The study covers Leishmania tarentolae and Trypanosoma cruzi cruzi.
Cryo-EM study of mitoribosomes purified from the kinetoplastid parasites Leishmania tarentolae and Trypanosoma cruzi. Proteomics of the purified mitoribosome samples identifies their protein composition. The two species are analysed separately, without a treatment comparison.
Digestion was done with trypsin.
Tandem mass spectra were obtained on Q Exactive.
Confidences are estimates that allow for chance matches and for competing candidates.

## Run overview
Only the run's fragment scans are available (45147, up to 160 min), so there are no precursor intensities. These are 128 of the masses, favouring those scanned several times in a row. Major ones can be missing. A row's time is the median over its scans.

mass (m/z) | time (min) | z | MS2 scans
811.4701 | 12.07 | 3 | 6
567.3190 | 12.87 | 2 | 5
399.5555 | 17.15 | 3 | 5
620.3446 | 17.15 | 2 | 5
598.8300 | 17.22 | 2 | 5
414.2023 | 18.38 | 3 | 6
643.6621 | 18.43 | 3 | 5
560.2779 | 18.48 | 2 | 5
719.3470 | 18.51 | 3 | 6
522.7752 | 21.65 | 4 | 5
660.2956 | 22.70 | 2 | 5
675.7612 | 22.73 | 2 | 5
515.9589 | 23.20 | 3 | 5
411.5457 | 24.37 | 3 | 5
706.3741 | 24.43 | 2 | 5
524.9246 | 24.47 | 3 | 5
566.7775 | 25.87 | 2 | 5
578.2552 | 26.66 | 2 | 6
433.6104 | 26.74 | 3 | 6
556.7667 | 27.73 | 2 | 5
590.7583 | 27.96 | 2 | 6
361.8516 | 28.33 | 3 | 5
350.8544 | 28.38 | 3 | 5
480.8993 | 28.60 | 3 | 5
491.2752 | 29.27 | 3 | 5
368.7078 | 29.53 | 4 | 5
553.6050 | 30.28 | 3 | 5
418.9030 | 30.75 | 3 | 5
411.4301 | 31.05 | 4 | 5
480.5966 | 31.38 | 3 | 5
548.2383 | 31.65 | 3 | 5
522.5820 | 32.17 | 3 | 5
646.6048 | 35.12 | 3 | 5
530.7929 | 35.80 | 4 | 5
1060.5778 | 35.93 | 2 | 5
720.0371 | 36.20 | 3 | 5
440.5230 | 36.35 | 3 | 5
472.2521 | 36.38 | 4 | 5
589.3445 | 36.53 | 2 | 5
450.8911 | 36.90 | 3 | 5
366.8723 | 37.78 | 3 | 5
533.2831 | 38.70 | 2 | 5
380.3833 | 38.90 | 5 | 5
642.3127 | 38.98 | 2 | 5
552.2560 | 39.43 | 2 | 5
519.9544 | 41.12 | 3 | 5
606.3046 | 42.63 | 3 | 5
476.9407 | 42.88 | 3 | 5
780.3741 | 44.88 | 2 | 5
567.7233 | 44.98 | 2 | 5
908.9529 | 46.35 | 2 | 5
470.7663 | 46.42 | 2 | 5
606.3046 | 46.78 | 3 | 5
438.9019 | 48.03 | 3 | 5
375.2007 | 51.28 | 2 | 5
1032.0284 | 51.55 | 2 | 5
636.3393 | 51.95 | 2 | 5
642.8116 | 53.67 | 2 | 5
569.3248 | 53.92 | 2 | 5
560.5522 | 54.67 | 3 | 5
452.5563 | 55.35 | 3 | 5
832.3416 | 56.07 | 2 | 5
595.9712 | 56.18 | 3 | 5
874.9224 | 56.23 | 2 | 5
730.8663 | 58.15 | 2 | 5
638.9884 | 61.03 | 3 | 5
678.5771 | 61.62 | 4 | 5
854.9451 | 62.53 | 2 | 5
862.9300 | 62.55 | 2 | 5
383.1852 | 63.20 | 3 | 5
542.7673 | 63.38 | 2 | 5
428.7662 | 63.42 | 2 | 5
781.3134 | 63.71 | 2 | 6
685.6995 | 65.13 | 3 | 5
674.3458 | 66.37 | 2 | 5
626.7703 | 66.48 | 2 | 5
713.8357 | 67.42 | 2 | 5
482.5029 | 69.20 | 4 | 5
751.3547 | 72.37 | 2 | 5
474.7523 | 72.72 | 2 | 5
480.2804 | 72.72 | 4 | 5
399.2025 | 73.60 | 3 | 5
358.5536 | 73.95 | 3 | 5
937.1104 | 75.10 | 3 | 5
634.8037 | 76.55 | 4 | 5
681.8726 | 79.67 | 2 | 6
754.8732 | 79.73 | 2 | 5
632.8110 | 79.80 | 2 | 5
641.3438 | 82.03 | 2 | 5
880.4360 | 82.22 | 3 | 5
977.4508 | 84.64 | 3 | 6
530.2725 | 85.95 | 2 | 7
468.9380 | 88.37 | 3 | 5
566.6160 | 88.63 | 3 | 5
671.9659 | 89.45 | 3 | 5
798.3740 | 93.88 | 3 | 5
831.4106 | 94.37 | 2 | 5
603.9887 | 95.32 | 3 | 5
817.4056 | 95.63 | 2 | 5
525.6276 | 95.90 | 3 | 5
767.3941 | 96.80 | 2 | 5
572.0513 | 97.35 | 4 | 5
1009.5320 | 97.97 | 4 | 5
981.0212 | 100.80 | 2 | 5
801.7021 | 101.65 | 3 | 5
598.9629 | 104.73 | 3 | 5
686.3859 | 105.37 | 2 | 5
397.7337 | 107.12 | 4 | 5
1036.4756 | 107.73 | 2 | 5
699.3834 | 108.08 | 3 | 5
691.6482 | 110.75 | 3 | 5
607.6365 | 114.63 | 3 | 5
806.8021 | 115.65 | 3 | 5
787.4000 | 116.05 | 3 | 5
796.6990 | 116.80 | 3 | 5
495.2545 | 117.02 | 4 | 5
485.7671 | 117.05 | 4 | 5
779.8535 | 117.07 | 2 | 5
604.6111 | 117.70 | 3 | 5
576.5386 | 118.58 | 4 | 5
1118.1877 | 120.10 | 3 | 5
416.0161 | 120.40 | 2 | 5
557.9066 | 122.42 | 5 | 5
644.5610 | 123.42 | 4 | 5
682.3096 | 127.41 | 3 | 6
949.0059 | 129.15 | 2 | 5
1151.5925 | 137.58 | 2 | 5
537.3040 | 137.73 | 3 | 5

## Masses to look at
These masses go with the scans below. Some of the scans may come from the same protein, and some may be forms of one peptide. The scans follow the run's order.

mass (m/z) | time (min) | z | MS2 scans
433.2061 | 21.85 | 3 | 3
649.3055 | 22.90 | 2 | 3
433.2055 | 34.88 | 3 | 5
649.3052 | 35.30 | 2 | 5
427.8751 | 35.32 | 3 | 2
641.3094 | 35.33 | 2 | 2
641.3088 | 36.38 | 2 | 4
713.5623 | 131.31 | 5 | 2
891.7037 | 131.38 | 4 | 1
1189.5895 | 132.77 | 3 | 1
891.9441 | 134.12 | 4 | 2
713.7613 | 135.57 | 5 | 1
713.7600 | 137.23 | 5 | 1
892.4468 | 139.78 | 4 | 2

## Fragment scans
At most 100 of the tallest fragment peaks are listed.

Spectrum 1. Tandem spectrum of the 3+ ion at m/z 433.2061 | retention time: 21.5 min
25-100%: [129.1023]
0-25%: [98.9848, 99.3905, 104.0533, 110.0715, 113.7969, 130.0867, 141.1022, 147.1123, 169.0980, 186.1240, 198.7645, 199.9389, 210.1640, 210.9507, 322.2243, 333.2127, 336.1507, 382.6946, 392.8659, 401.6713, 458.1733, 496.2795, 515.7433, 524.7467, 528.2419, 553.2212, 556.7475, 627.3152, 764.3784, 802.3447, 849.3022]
Suggested sequence: GKGGSM(+15.99)HMYSVK
Estimated confidence: high, 99%
Protein: Pyruvate dehydrogenase E1 component subunit alpha (C3747_2g671, O96865, Trypanosoma cruzi)
Fragment assignments: y(1)-H2O = 129.1023, y(10)-CH4SO 2+ = 524.7467, y(1) = 147.1123, y(1)-NH3 = 130.0867, y(10) 2+ = 556.7475, b(2) = 186.1240, y(4) = 496.2795, y(5) = 627.3152, Imm-H = 110.0715, y(3) = 333.2127, y(6) = 764.3784, b(2)-NH3 = 169.0980, b(7) 2+ = 336.1507, y(9) 2+ = 528.2419, b(8) 2+ = 401.6713, y(6) 2+ = 382.6946, Imm-M = 104.0533, b(8) = 802.3447

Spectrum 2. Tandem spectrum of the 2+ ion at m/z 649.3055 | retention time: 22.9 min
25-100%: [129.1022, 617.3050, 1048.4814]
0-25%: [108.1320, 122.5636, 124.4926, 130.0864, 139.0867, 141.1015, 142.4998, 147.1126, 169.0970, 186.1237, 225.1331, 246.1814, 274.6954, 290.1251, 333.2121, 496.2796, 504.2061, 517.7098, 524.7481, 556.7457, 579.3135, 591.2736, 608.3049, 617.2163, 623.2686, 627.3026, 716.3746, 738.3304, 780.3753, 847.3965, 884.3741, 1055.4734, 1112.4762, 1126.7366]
The same neutral mass as scan 1, in a different charge state. A modification may sit on another residue here, which would move the fragments between the two sites. The peaks in common include scan 1's b(2), y(1), y(3), y(4) and y(10) 2+.
Suggested sequence: GKGGSMHM(+15.99)YSVK
Estimated confidence: fairly high, 90%
Alternatives: GKGGSM(+15.99)HMYSVK (very low, 10%)
The fragments leave the site open.
Protein: Pyruvate dehydrogenase E1 component subunit alpha (C3747_2g671, O96865, Trypanosoma cruzi)
Fragment assignments for the first candidate: y(1)-H2O = 129.1022, prec-CH4SO 2+ = 617.3050, y(10)-CH4SO = 1048.4814, b(2) = 186.1237, y(1) = 147.1126, y(10) = 1112.4762, y(10) 2+ = 556.7457, y(1)-NH3 = 130.0864, y(10)-CH4SO 2+ = 524.7481, y(4) = 496.2796, y(3) = 333.2121, b(10)-H2O 2+ = 517.7098, y(9) = 1055.4734, b(3)-H2O = 225.1331, y(6) = 780.3753, b(2)-NH3 = 169.0970, y(5)-CH4SO = 579.3135, y(2) = 246.1814, b(8)-CH4SO = 738.3304, y(6)-CH4SO = 716.3746

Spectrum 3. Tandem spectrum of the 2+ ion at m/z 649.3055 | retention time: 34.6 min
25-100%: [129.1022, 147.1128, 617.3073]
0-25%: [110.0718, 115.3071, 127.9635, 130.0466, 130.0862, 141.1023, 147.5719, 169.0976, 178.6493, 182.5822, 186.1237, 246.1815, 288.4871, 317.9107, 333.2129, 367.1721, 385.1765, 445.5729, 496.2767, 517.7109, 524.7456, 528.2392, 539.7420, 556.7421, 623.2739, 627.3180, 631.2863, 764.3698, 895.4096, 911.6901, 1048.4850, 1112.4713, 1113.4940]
Same precursor as scan 2, but 12 min later. A modification may sit on another residue here, which would move the fragments between the two sites. The peaks in common include that scan's b(2), y(1), y(2), y(3), y(4) and y(10) 2+.
Suggested sequence: GKGGSM(+15.99)HMYSVK
Estimated confidence: high, 98%
Protein: Pyruvate dehydrogenase E1 component subunit alpha (C3747_2g671, O96865, Trypanosoma cruzi)
Fragment assignments: y(1)-H2O = 129.1022, y(1) = 147.1128, prec-CH4SO 2+ = 617.3073, y(1)-NH3 = 130.0862, b(2) = 186.1237, y(10)-CH4SO = 1048.4850, y(10) 2+ = 556.7421, y(3) = 333.2129, y(2) = 246.1815, y(5) = 627.3180, y(4) = 496.2767, y(10)-CH4SO 2+ = 524.7456, b(10)-H2O 2+ = 517.7109, y(6) = 764.3698, Imm-H = 110.0718, b(2)-NH3 = 169.0976, y(9) 2+ = 528.2392

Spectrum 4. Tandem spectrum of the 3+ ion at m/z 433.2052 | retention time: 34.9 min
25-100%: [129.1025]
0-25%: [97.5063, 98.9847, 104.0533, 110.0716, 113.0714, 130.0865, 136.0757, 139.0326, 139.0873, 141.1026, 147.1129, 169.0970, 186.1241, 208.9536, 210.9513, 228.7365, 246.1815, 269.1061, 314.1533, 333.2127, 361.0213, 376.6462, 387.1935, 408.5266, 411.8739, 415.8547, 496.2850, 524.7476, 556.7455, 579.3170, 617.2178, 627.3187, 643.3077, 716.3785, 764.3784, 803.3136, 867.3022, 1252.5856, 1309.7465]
Same neutral mass as scan 2, at another charge, but 12 min later. A modification may sit on another residue here, which would move the fragments between the two sites. Shared peaks include that scan's b(2), y(1), y(2), y(3) and y(10) 2+.
Suggested sequence: GKGGSM(+15.99)HMYSVK
Estimated confidence: high, 98%
Protein: Pyruvate dehydrogenase E1 component subunit alpha (C3747_2g671, O96865, Trypanosoma cruzi)
Fragment assignments: y(1)-H2O = 129.1025, y(1)-NH3 = 130.0865, y(1) = 147.1129, Imm-H = 110.0716, y(10)-CH4SO 2+ = 524.7476, b(2) = 186.1241, y(10) 2+ = 556.7455, y(3) = 333.2127, Imm-M = 104.0533, y(2) = 246.1815, y(5) = 627.3187, Imm-Y = 136.0757, y(6) = 764.3784, b(2)-NH3 = 169.0970, b(3)-H2O 2+ = 113.0714, prec-CH4SO 3+ = 411.8739, b(5) = 387.1935

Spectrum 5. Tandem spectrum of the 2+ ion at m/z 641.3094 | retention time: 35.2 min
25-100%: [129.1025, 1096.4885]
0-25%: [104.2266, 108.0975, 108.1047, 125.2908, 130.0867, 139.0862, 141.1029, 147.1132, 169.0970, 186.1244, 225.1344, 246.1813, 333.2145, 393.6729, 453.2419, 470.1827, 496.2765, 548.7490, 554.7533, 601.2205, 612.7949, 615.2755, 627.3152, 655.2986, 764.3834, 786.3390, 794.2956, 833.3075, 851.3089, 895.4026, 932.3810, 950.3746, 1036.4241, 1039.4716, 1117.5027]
Against scan 4, this peptide measures about 15.99 Da lighter. Shared peaks include that scan's b(2), y(1), y(2), y(3), y(5) and y(6). Moved by the same mass, divided by the ion's charge: scan 4's y(10) 2+ to 548.7490.
Suggested sequence: GKGGSMHMYSVK
Estimated confidence: high, 99%
Protein: Pyruvate dehydrogenase E1 component subunit alpha (C3747_2g671, O96865, Trypanosoma cruzi)
Fragment assignments: y(1)-H2O = 129.1025, y(10) = 1096.4885, y(1) = 147.1132, b(2) = 186.1244, y(1)-NH3 = 130.0867, y(10) 2+ = 548.7490, y(5) = 627.3152, y(9) = 1039.4716, b(9)-NH3 = 932.3810, y(11) 2+ = 612.7949, y(3) = 333.2145, y(2) = 246.1813, b(10) = 1036.4241, b(8) 2+ = 393.6729, y(6) = 764.3834, y(4) = 496.2765, b(8) = 786.3390, b(2)-NH3 = 169.0970, y(7) = 895.4026, b(11)-H2O = 1117.5027, b(7) = 655.2986, b(3)-H2O = 225.1344

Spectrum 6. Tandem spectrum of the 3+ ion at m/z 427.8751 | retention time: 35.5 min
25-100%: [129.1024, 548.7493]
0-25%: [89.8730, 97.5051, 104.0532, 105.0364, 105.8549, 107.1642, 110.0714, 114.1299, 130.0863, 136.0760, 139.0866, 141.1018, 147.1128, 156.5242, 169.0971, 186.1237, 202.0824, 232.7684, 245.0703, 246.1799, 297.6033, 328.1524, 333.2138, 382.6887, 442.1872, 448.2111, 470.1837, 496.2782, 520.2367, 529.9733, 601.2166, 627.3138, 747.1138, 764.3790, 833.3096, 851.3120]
Same neutral mass as scan 5, at another charge and at about the same time. Recurring here: that scan's b(2), y(1), y(2), y(3), y(4), y(5), y(6) and y(10) 2+.
Suggested sequence: GKGGSMHMYSVK
Estimated confidence: high, 99%
Protein: Pyruvate dehydrogenase E1 component subunit alpha (C3747_2g671, O96865, Trypanosoma cruzi)
Fragment assignments: y(1)-H2O = 129.1024, y(10) 2+ = 548.7493, y(1)-NH3 = 130.0863, y(1) = 147.1128, Imm-H = 110.0714, y(5) = 627.3138, Imm-M = 104.0532, b(2) = 186.1237, y(6) 2+ = 382.6887, y(9) 2+ = 520.2367, y(6) = 764.3790, Imm-Y = 136.0760, y(3) = 333.2138, y(4) = 496.2782, y(2) = 246.1799, y(7) 2+ = 448.2111, b(2)-NH3 = 169.0971, internal-GGS = 202.0824, b(7) 2+ = 328.1524

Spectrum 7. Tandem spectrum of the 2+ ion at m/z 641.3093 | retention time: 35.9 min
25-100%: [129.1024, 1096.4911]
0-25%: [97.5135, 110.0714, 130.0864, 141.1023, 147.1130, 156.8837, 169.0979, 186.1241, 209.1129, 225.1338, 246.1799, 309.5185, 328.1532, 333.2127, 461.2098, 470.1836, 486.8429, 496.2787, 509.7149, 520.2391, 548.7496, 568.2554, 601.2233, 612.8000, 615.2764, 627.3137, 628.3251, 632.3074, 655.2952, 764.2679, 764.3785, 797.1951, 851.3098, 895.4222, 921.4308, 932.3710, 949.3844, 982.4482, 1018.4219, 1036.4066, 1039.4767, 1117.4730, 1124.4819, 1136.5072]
The same precursor as scan 5. Shared peaks include that scan's y(4), y(5), y(6), y(7), y(9), y(10), y(10) 2+ and y(11) 2+.
Suggested sequence: GKGGSMHMYSVK
Estimated confidence: high, 99%
Protein: Pyruvate dehydrogenase E1 component subunit alpha (C3747_2g671, O96865, Trypanosoma cruzi)
Fragment assignments: y(1)-H2O = 129.1024, y(10) = 1096.4911, y(1) = 147.1130, y(10) 2+ = 548.7496, b(2) = 186.1241, y(1)-NH3 = 130.0864, y(5) = 627.3137, y(4) = 496.2787, y(3) = 333.2127, y(6) = 764.3785, y(2) = 246.1799, b(2)-NH3 = 169.0979, b(7) = 655.2952, y(11) 2+ = 612.8000, b(9)-NH3 = 932.3710, b(10)-H2O = 1018.4219, y(9) = 1039.4767, b(10)-H2O 2+ = 509.7149, y(8) = 982.4482, b(3)-H2O = 225.1338, b(7) 2+ = 328.1532, b(11) 2+ = 568.2554, prec-H2O 2+ = 632.3074, y(7) = 895.4222, Imm-H = 110.0714, y(9) 2+ = 520.2391

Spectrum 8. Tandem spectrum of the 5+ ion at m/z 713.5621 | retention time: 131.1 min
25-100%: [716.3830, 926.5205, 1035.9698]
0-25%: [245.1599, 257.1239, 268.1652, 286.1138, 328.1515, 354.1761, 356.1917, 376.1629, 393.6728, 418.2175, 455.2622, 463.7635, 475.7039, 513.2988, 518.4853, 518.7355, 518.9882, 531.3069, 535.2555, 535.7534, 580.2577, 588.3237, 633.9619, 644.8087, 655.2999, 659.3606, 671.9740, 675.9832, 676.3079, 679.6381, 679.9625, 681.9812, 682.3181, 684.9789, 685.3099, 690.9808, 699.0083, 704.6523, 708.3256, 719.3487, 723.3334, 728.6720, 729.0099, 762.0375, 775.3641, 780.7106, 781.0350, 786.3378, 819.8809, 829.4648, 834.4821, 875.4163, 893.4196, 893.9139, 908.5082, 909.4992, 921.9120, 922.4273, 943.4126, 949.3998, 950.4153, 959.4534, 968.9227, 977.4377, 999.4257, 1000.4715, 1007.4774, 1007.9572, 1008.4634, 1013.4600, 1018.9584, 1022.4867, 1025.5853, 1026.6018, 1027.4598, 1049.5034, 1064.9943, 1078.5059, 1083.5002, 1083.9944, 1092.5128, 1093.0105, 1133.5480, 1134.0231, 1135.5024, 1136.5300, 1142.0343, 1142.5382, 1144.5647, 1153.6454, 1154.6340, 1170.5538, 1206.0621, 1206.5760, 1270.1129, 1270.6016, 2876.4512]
Relative to scan 5, this peptide measures about 2282.17 Da heavier. The peaks in common include that scan's b(7), b(8) and b(8) 2+.
Suggested sequence: GKGGSMHMYSVKNNFFGGNGIVGAQVPIGAGLGWR
Estimated confidence: high, 99%
Protein: Pyruvate dehydrogenase E1 component subunit alpha (C3747_2g671, O96865, Trypanosoma cruzi)
Fragment assignments: y(9) = 926.5205, y(7) = 716.3830, b(20) 2+ = 1035.9698, b(20) 3+ = 690.9808, b(21) 2+ M+1 = 1093.0105, y(9) 2+ = 463.7635, b(21) 2+ = 1092.5128, y(8) = 829.4648, internal-VGAQ = 356.1917, y(10) = 1025.5853, b(22) 2+ M+1 = 1142.5382, internal-GAQ = 257.1239, b(21)-NH3 2+ = 1083.9944, b(21) 3+ M+1 = 729.0099, b(23) 2+ = 1170.5538, y(5) = 588.3237, b(20)-NH3 2+ = 1027.4598, b(19) 3+ = 671.9740, b(24) 2+ = 1206.0621, b(16) 2+ M+1 = 893.9139, b(22) 2+ = 1142.0343, y(9)-NH3 = 909.4992, b(21) 3+ = 728.6720, b(22)-NH3 2+ = 1133.5480, y(3) = 418.2175, b(15) 2+ = 819.8809, y(6) = 659.3606, y(11) = 1153.6454, b(7) = 655.2999, b(25) 2+ = 1270.1129, internal-PIG = 268.1652, b(11) = 1135.5024, b(7) 2+ = 328.1515, b(8) = 786.3378, b(9) = 949.3998, b(18) 3+ = 633.9619, y(10) 2+ = 513.2988, y(4) = 531.3069, b(21)-H2O 2+ = 1083.5002, b(16) 2+ = 893.4196, b(8) 2+ = 393.6728, internal-GGNG = 286.1138, b(23) 3+ = 780.7106, b(17) 2+ = 921.9120, internal-NNF = 376.1629

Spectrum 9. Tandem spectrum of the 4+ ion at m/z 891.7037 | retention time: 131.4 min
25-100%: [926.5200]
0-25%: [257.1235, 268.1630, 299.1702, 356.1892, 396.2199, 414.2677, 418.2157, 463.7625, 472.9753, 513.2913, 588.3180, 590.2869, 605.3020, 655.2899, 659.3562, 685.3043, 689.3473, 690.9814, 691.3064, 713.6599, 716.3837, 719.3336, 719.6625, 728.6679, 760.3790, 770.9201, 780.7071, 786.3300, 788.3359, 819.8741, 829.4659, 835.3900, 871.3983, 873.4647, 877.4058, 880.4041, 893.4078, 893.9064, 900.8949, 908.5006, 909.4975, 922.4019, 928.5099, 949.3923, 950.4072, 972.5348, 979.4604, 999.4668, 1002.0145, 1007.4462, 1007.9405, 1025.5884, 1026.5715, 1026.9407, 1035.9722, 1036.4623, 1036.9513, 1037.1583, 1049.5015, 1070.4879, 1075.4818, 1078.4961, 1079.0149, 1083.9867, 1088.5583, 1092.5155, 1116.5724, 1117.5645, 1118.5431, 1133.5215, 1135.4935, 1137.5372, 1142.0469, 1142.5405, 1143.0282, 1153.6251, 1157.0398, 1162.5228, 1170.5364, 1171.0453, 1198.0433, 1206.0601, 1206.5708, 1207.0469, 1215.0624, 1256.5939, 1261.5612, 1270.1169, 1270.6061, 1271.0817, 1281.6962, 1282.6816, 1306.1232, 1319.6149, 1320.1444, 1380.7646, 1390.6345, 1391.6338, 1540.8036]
Same neutral mass as scan 8, at another charge and at about the same time. Recurring here: scan 8's y(6), y(7), y(8), y(9), y(9) 2+, y(10), y(10) 2+ and y(11).
Suggested sequence: GKGGSMHMYSVKNNFFGGNGIVGAQVPIGAGLGWR
Estimated confidence: high, 99%
Protein: Pyruvate dehydrogenase E1 component subunit alpha (C3747_2g671, O96865, Trypanosoma cruzi)
Fragment assignments: y(9) = 926.5200, y(7) = 716.3837, y(9) 2+ = 463.7625, b(21) 2+ = 1092.5155, b(22) 2+ M+1 = 1142.5405, b(20) 2+ = 1035.9722, y(10) = 1025.5884, b(24) 2+ M+1 = 1206.5708, b(25) 2+ = 1270.1169, b(23) 2+ M+1 = 1171.0453, b(22) 2+ = 1142.0469, y(13) = 1281.6962, internal-GAQ = 257.1235, b(20) 3+ = 690.9814, b(11) = 1135.4935, y(8) = 829.4659, b(21)-NH3 2+ = 1083.9867, b(19) 2+ M+1 = 1007.9405, y(5) = 588.3180, y(6) = 659.3562, b(24) 2+ = 1206.0601, b(23) 2+ = 1170.5364, b(9) = 949.3923, internal-VGAQ = 356.1892, b(26) 2+ = 1319.6149, internal-PIG = 268.1630, y(11) = 1153.6251, b(25)-NH3 2+ = 1261.5612, b(15) 2+ = 819.8741, b(7) = 655.2899, b(22)-NH3 2+ = 1133.5215, internal-AQVP = 396.2199, y(3) = 418.2157, y(9)-NH3 = 909.4975, b(32) 3+ = 1049.5015, b(16) 2+ M+1 = 893.9064, b(19) 2+ = 1007.4462, y(14) = 1380.7646, b(20)-H2O 2+ = 1026.9407, b(21) 3+ = 728.6679, b(8) = 786.3300, b(23) 3+ = 780.7071, y(10) 2+ = 513.2913, internal-AQV = 299.1702, b(16) 2+ = 893.4078

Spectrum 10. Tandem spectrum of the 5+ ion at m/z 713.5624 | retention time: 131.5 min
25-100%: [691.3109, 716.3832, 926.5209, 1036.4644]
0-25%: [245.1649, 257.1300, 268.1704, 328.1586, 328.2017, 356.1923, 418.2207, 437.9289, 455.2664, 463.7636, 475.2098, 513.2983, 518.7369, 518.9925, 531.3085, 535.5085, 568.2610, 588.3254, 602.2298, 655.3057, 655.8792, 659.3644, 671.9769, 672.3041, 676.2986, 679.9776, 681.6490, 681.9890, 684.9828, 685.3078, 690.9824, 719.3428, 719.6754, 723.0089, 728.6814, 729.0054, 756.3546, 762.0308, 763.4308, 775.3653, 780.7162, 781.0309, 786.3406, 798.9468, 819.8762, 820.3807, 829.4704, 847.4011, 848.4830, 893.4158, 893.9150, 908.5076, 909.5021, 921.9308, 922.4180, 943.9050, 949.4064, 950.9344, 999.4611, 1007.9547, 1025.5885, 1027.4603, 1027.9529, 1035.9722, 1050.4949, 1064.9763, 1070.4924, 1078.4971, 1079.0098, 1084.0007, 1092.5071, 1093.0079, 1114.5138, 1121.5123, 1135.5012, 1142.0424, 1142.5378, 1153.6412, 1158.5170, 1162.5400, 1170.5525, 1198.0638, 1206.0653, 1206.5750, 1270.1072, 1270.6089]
The same precursor as scan 8 and at about the same time. The peaks in common include that scan's y(6), y(7), y(8), y(9), y(9) 2+, y(10), y(10) 2+ and y(11).
Suggested sequence: GKGGSMHMYSVKNNFFGGNGIVGAQVPIGAGLGWR
Estimated confidence: high, 99%
Protein: Pyruvate dehydrogenase E1 component subunit alpha (C3747_2g671, O96865, Trypanosoma cruzi)
Fragment assignments: y(9) = 926.5209, b(20) 3+ M+1 = 691.3109, y(7) = 716.3832, b(21) 2+ M+1 = 1093.0079, y(9) 2+ = 463.7636, b(20) 3+ = 690.9824, b(20) 2+ = 1035.9722, y(8) = 829.4704, y(10) = 1025.5885, b(21) 2+ = 1092.5071, y(5) = 588.3254, b(20)-NH3 2+ M+1 = 1027.9529, internal-VGAQ = 356.1923, b(24) 2+ M+1 = 1206.5750, b(22) 2+ M+1 = 1142.5378, y(6) = 659.3644, b(20)-NH3 2+ = 1027.4603, y(3) = 418.2207, b(21)-NH3 2+ = 1084.0007, b(23) 2+ = 1170.5525, y(10) 2+ = 513.2983, b(11) = 1135.5012, b(16) 2+ M+1 = 893.9150, y(11) = 1153.6412, b(8) = 786.3406, b(7) = 655.3057, b(9) = 949.4064, b(24) 2+ = 1206.0653, b(22) 2+ = 1142.0424, b(16) 2+ = 893.4158, b(9) 2+ = 475.2098, y(9)-NH3 = 909.5021, b(11) 2+ = 568.2610, b(23) 3+ = 780.7162, b(21) 3+ = 728.6814, b(7) 2+ = 328.1586, b(15) 2+ = 819.8762, b(25) 2+ = 1270.1072, b(19) 3+ = 671.9769, y(4) = 531.3085, b(17) 2+ = 921.9308

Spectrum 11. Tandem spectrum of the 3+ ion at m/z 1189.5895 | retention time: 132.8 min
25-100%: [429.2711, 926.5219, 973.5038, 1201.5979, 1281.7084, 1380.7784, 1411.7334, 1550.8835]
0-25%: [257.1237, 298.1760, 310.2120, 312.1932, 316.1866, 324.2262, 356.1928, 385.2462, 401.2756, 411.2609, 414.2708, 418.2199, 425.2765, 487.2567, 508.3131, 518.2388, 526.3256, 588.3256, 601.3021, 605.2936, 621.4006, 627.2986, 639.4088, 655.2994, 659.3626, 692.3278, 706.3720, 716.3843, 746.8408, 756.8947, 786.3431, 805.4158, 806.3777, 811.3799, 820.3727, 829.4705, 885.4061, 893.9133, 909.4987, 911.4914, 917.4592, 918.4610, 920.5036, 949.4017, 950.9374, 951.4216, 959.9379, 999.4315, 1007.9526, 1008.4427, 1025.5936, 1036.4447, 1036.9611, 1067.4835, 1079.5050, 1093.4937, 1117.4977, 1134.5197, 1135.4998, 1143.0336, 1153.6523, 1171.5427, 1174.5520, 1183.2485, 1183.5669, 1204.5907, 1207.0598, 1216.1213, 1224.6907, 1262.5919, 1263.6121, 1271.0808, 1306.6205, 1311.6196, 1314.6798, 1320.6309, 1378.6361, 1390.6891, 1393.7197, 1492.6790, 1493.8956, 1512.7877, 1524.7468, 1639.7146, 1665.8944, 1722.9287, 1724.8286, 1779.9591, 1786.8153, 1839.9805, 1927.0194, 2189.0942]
Suggested sequence: GKGGSMHMYSVKN(+0.98)NFFGGNGIVGAQVPIGAGLGWR picked at isotope +2
Estimated confidence: medium, 65%
Alternatives: GKGGSMHMYSVKNN(+0.98)FFGGNGIVGAQVPIGAGLGWR picked at isotope +2 (very low, 25%)
Protein: Pyruvate dehydrogenase E1 component subunit alpha (C3747_2g671, O96865, Trypanosoma cruzi)
Fragment assignments for the first candidate: y(9) = 926.5219, y(13) = 1281.7084, y(16) = 1550.8835, y(14) = 1380.7784, a(10) = 1008.4427, y(11) = 1153.6523, y(10) = 1025.5936, internal-VPI = 310.2120, b(11) = 1135.4998, b(9) = 949.4017, y(7) = 716.3843, y(12) = 1224.6907, b(8) = 786.3431, b(12) = 1263.6121, b(7) = 655.2994, y(5) = 588.3256, b(10) = 1036.4447, b(16) 2+ = 893.9133, b(18) 2+ = 950.9374, b(14) = 1492.6790, b(11)-H2O = 1117.4977, b(26)-NH3 2+ = 1311.6196, b(15) 2+ = 820.3727, b(16)-NH3 2+ = 885.4061, y(3) = 418.2199, b(13) = 1378.6361, b(19)-NH3 2+ = 999.4315, b(6) = 518.2388, b(16) = 1786.8153, b(14) 2+ = 746.8408, prec-NH3 3+ = 1183.2485, b(19) 2+ = 1007.9526, y(6) = 659.3626, b(15)-H2O 2+ = 811.3799, y(9)-NH3 = 909.4987, internal-VGAQ = 356.1928, y(8) = 829.4705, internal-GAQ = 257.1237

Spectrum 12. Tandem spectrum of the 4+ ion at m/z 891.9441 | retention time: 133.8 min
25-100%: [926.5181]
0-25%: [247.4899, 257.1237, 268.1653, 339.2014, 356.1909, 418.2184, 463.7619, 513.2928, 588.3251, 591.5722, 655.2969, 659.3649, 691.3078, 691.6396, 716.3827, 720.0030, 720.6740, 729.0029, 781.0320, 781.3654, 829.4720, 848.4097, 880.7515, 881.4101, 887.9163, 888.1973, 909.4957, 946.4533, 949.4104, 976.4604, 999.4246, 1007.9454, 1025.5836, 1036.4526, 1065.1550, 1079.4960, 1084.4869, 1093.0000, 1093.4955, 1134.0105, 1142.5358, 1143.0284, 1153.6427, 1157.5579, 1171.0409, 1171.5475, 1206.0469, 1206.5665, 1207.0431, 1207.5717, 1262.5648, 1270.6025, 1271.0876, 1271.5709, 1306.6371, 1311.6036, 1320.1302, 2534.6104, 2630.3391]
Against scan 9, this peptide measures about 0.96 Da heavier. The peaks in common include that scan's y(6), y(7), y(8), y(9), y(9) 2+, y(10), y(10) 2+ and y(11). Moved by the same mass, divided by the ion's charge: scan 9's b(19) 2+ to 1007.9454, b(20) 3+ to 691.3078, b(21) 2+ to 1093.0000, b(21) 3+ to 729.0029, b(22) 2+ to 1142.5358.
Suggested sequence: GKGGSMHMYSVKNNFFGGN(+0.98)GIVGAQVPIGAGLGWR
Estimated confidence: low, 60%
Alternatives: GKGGSMHMYSVKN(+0.98)NFFGGNGIVGAQVPIGAGLGWR (very low, 15%); GKGGSMHMYSVKNN(+0.98)FFGGNGIVGAQVPIGAGLGWR (very low, 15%); other (very low, 10%)
The fragments leave the site open.
Protein: Pyruvate dehydrogenase E1 component subunit alpha (C3747_2g671, O96865, Trypanosoma cruzi)
Fragment assignments for the first candidate: y(9) = 926.5181, y(7) = 716.3827, b(21) 2+ M+1 = 1093.4955, y(9) 2+ = 463.7619, y(8) = 829.4720, b(22) 2+ M+1 = 1143.0284, y(10) = 1025.5836, b(25) 2+ = 1270.6025, b(23) 2+ M+1 = 1171.5475, b(21) 2+ = 1093.0000, b(20) 3+ M+1 = 691.6396, internal-GAQ = 257.1237, b(22) 2+ = 1142.5358, b(24) 2+ = 1206.5665, y(5) = 588.3251, b(23) 3+ M+1 = 781.3654, b(26) 2+ = 1320.1302, b(20) 3+ = 691.3078, b(9) = 949.4104, b(21)-NH3 2+ = 1084.4869, b(23) 2+ = 1171.0409, y(11) = 1153.6427, y(6) = 659.3649, b(7) = 655.2969, internal-PIG = 268.1653, y(9)-NH3 = 909.4957, b(19)-NH3 2+ = 999.4246, b(22)-NH3 2+ = 1134.0105, b(19) 2+ = 1007.9454, b(23) 3+ = 781.0320, b(21) 3+ = 729.0029, y(3) = 418.2184, internal-PIGA = 339.2014, b(26)-NH3 2+ = 1311.6036, internal-VGAQ = 356.1909, y(10) 2+ = 513.2928

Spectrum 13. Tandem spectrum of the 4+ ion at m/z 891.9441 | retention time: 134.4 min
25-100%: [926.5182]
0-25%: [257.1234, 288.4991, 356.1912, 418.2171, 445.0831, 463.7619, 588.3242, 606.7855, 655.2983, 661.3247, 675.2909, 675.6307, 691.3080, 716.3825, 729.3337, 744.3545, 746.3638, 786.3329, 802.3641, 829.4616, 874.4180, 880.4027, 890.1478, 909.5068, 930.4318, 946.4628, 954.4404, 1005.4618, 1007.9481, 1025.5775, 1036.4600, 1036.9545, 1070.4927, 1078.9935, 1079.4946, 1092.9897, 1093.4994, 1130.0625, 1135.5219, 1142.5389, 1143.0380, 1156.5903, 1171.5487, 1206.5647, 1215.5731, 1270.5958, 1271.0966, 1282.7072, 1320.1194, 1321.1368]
Against scan 9, the neutral mass is about 0.96 Da heavier. The peaks in common include scan 9's b(8), y(3), y(5), y(7), y(8), y(9), y(9) 2+ and y(10). Moved by the same mass, divided by the ion's charge: scan 9's b(19) 2+ to 1007.9481, b(20) 2+ to 1036.4600, b(20) 3+ to 691.3080, b(21) 2+ to 1092.9897, b(22) 2+ to 1142.5389.
Suggested sequence: GKGGSMHMYSVKNNFFGGN(+0.98)GIVGAQVPIGAGLGWR
Estimated confidence: low, 60%
Alternatives: GKGGSMHMYSVKN(+0.98)NFFGGNGIVGAQVPIGAGLGWR (very low, 15%); GKGGSMHMYSVKNN(+0.98)FFGGNGIVGAQVPIGAGLGWR (very low, 15%); other (very low, 10%)
The fragments leave the site open.
Protein: Pyruvate dehydrogenase E1 component subunit alpha (C3747_2g671, O96865, Trypanosoma cruzi)
Fragment assignments for the first candidate: y(9) = 926.5182, y(7) = 716.3825, y(9) 2+ = 463.7619, b(21) 2+ M+1 = 1093.4994, b(25) 2+ M+1 = 1271.0966, b(22) 2+ M+1 = 1143.0380, b(20) 2+ M+1 = 1036.9545, b(20) 2+ = 1036.4600, b(21) 2+ = 1092.9897, y(8) = 829.4616, b(24) 2+ = 1206.5647, y(10) = 1025.5775, b(20) 3+ = 691.3080, b(22) 2+ = 1142.5389, b(25) 2+ = 1270.5958, y(3) = 418.2171, y(5) = 588.3242, internal-GAQ = 257.1234, b(19) 2+ = 1007.9481, y(9)-NH3 = 909.5068, b(26) 2+ = 1320.1194, internal-VGAQ = 356.1912, b(7) = 655.2983, b(8) = 786.3329

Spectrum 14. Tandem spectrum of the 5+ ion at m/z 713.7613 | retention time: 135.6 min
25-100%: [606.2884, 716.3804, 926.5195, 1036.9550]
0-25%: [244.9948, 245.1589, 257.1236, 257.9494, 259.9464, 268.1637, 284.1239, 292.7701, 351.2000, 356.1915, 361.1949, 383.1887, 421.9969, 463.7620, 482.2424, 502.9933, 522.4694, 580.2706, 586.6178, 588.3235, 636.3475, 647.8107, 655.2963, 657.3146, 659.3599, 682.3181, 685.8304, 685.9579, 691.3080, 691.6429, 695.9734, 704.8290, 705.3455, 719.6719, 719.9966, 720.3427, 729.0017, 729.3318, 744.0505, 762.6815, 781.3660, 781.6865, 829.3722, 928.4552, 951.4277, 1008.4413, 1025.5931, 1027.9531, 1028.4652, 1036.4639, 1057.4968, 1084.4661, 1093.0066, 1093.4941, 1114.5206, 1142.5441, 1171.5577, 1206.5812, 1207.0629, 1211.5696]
Against scan 9, the neutral mass is about 0.98 Da heavier. The peaks in common include scan 9's b(7), y(5), y(6), y(7), y(9), y(9) 2+ and y(10). Shifted by that mass, divided by the ion's charge: that scan's b(20) 2+ to 1036.4639, b(20) 3+ to 691.3080, b(21) 2+ to 1093.0066, b(21) 3+ to 729.0017, b(22) 2+ to 1142.5441.
Suggested sequence: GKGGSMHMYSVKNNFFGGN(+0.98)GIVGAQVPIGAGLGWR
Estimated confidence: low, 50%
Alternatives: GKGGSMHMYSVKNN(+0.98)FFGGNGIVGAQVPIGAGLGWR (very low, 15%); GKGGSMHMYSVKN(+0.98)NFFGGNGIVGAQVPIGAGLGWR (very low, 15%); other (very low, 20%)
The fragments leave the site open.
Protein: Pyruvate dehydrogenase E1 component subunit alpha (C3747_2g671, O96865, Trypanosoma cruzi)
Fragment assignments for the first candidate: y(9) = 926.5195, y(7) = 716.3804, y(9) 2+ = 463.7620, b(20) 2+ = 1036.4639, b(22) 2+ = 1142.5441, y(10) = 1025.5931, b(21) 2+ = 1093.0066, b(21) 3+ M+1 = 729.3318, y(5) = 588.3235, b(20) 3+ = 691.3080, internal-GAQ = 257.1236, b(24) 2+ = 1206.5812, y(6) = 659.3599, b(21) 3+ = 729.0017, b(20)-NH3 2+ = 1027.9531, internal-VGAQ = 356.1915, b(7) = 655.2963, y(2) = 361.1949, internal-PIG = 268.1637

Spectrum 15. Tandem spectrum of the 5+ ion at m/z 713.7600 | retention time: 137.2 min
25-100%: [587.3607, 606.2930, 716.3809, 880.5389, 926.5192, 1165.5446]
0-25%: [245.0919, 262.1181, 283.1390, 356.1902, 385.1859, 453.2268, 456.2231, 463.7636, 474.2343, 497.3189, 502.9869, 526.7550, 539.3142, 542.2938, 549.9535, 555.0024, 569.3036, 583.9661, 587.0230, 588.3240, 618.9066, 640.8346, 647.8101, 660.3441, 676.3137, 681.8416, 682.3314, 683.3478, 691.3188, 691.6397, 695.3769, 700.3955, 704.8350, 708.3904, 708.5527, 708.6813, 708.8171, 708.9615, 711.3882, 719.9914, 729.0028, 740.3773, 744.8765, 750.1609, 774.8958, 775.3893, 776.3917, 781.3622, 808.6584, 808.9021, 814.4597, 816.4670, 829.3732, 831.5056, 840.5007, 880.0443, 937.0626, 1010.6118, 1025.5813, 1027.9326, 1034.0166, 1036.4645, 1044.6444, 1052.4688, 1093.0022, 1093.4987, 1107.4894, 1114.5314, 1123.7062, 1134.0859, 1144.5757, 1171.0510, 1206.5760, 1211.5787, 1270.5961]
Suggested sequence: GKGGSMHMYSVKNNFFGGN(+0.98)GIVGAQVPIGAGLGWR
Estimated confidence: very low, 35%
Alternatives: GKGGSMHMYSVKNN(+0.98)FFGGNGIVGAQVPIGAGLGWR (very low, 10%); GKGGSMHMYSVKN(+0.98)NFFGGNGIVGAQVPIGAGLGWR (very low, 10%); other (low, 45%)
The fragments leave the site open.
Protein: Pyruvate dehydrogenase E1 component subunit alpha (C3747_2g671, O96865, Trypanosoma cruzi), if the peptide is right
Fragment assignments for the first candidate: y(9) = 926.5192, y(7) = 716.3809, b(20) 2+ = 1036.4645, b(21) 2+ M+1 = 1093.4987, y(9) 2+ = 463.7636, b(20) 3+ = 691.3188, b(21) 2+ = 1093.0022, internal-FGG = 262.1181, y(10) = 1025.5813, y(5) = 588.3240, b(21) 3+ = 729.0028, b(25) 2+ = 1270.5961, b(23) 2+ = 1171.0510, internal-VGAQ = 356.1902, b(24) 2+ = 1206.5760, b(20)-NH3 2+ = 1027.9326, b(4)-NH3 = 283.1390

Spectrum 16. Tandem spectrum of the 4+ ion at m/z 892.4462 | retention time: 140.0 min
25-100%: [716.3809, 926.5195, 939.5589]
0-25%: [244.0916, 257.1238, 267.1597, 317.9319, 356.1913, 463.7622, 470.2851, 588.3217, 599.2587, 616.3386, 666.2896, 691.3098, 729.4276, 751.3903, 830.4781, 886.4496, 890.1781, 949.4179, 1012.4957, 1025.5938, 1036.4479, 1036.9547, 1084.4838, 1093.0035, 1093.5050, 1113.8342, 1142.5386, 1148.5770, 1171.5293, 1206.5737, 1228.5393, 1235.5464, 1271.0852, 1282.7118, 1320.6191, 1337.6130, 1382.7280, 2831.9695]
Suggested sequence: GKGGSMHMYSVKNNFFGGN(+0.98)GIVGAQVPIGAGLGWR picked at isotope +2
Estimated confidence: medium, 65%
Alternatives: GKGGSMHMYSVKNN(+0.98)FFGGNGIVGAQVPIGAGLGWR picked at isotope +2 (very low, 15%); GKGGSMHMYSVKN(+0.98)NFFGGNGIVGAQVPIGAGLGWR picked at isotope +2 (very low, 15%)
Protein: Pyruvate dehydrogenase E1 component subunit alpha (C3747_2g671, O96865, Trypanosoma cruzi)
Fragment assignments for the first candidate: y(9) = 926.5195, y(7) = 716.3809, y(9) 2+ = 463.7622, b(21) 2+ M+1 = 1093.5050, b(21) 2+ = 1093.0035, b(24) 2+ = 1206.5737, internal-VGAQ = 356.1913, b(20) 3+ = 691.3098, y(10) = 1025.5938, b(9) = 949.4179, b(22) 2+ = 1142.5386, b(21)-NH3 2+ = 1084.4838, b(10) = 1036.4479, internal-GAQ = 257.1238, y(5) = 588.3217

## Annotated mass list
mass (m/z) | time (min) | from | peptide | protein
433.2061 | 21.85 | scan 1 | GKGGSM(+15.99)HMYSVK | Pyruvate dehydrogenase E1 component subunit alpha (O96865)
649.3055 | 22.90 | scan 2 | GKGGSMHM(+15.99)YSVK (site uncertain) | Pyruvate dehydrogenase E1 component subunit alpha (O96865)
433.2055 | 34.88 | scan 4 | GKGGSM(+15.99)HMYSVK | Pyruvate dehydrogenase E1 component subunit alpha (O96865)
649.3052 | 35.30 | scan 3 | GKGGSM(+15.99)HMYSVK | Pyruvate dehydrogenase E1 component subunit alpha (O96865)
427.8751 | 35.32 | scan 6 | GKGGSMHMYSVK | Pyruvate dehydrogenase E1 component subunit alpha (O96865)
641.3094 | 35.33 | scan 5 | GKGGSMHMYSVK | Pyruvate dehydrogenase E1 component subunit alpha (O96865)
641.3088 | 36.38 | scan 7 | GKGGSMHMYSVK | Pyruvate dehydrogenase E1 component subunit alpha (O96865)
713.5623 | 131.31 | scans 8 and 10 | GKGGSMHMYSVKNNFFGGNGIVGAQVPIGAGLGWR | Pyruvate dehydrogenase E1 component subunit alpha (O96865)
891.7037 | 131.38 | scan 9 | GKGGSMHMYSVKNNFFGGNGIVGAQVPIGAGLGWR | Pyruvate dehydrogenase E1 component subunit alpha (O96865)
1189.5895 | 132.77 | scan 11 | GKGGSMHMYSVKN(+0.98)NFFGGNGIVGAQVPIGAGLGWR picked at isotope +2 (uncertain) | Pyruvate dehydrogenase E1 component subunit alpha (O96865)
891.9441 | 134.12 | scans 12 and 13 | GKGGSMHMYSVKNNFFGGN(+0.98)GIVGAQVPIGAGLGWR (site uncertain) | Pyruvate dehydrogenase E1 component subunit alpha (O96865)
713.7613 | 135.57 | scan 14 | GKGGSMHMYSVKNNFFGGN(+0.98)GIVGAQVPIGAGLGWR (site uncertain) | Pyruvate dehydrogenase E1 component subunit alpha (O96865)
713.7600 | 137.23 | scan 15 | GKGGSMHMYSVKNNFFGGN(+0.98)GIVGAQVPIGAGLGWR (only a guess) | Pyruvate dehydrogenase E1 component subunit alpha (O96865), if the peptide is right
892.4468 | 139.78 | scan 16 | GKGGSMHMYSVKNNFFGGN(+0.98)GIVGAQVPIGAGLGWR picked at isotope +2 (uncertain) | Pyruvate dehydrogenase E1 component subunit alpha (O96865)

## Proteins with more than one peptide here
- Scans 1, 2, 3, 4, 5, 6, 7, 8, 9, 10, 11, 12, 13, 14 and 16: 2 peptides of Pyruvate dehydrogenase E1 component subunit alpha (C3747_2g671, O96865, Trypanosoma cruzi). These scans cover residues 134-168 of its 378 residues. Scan 15 may belong here too.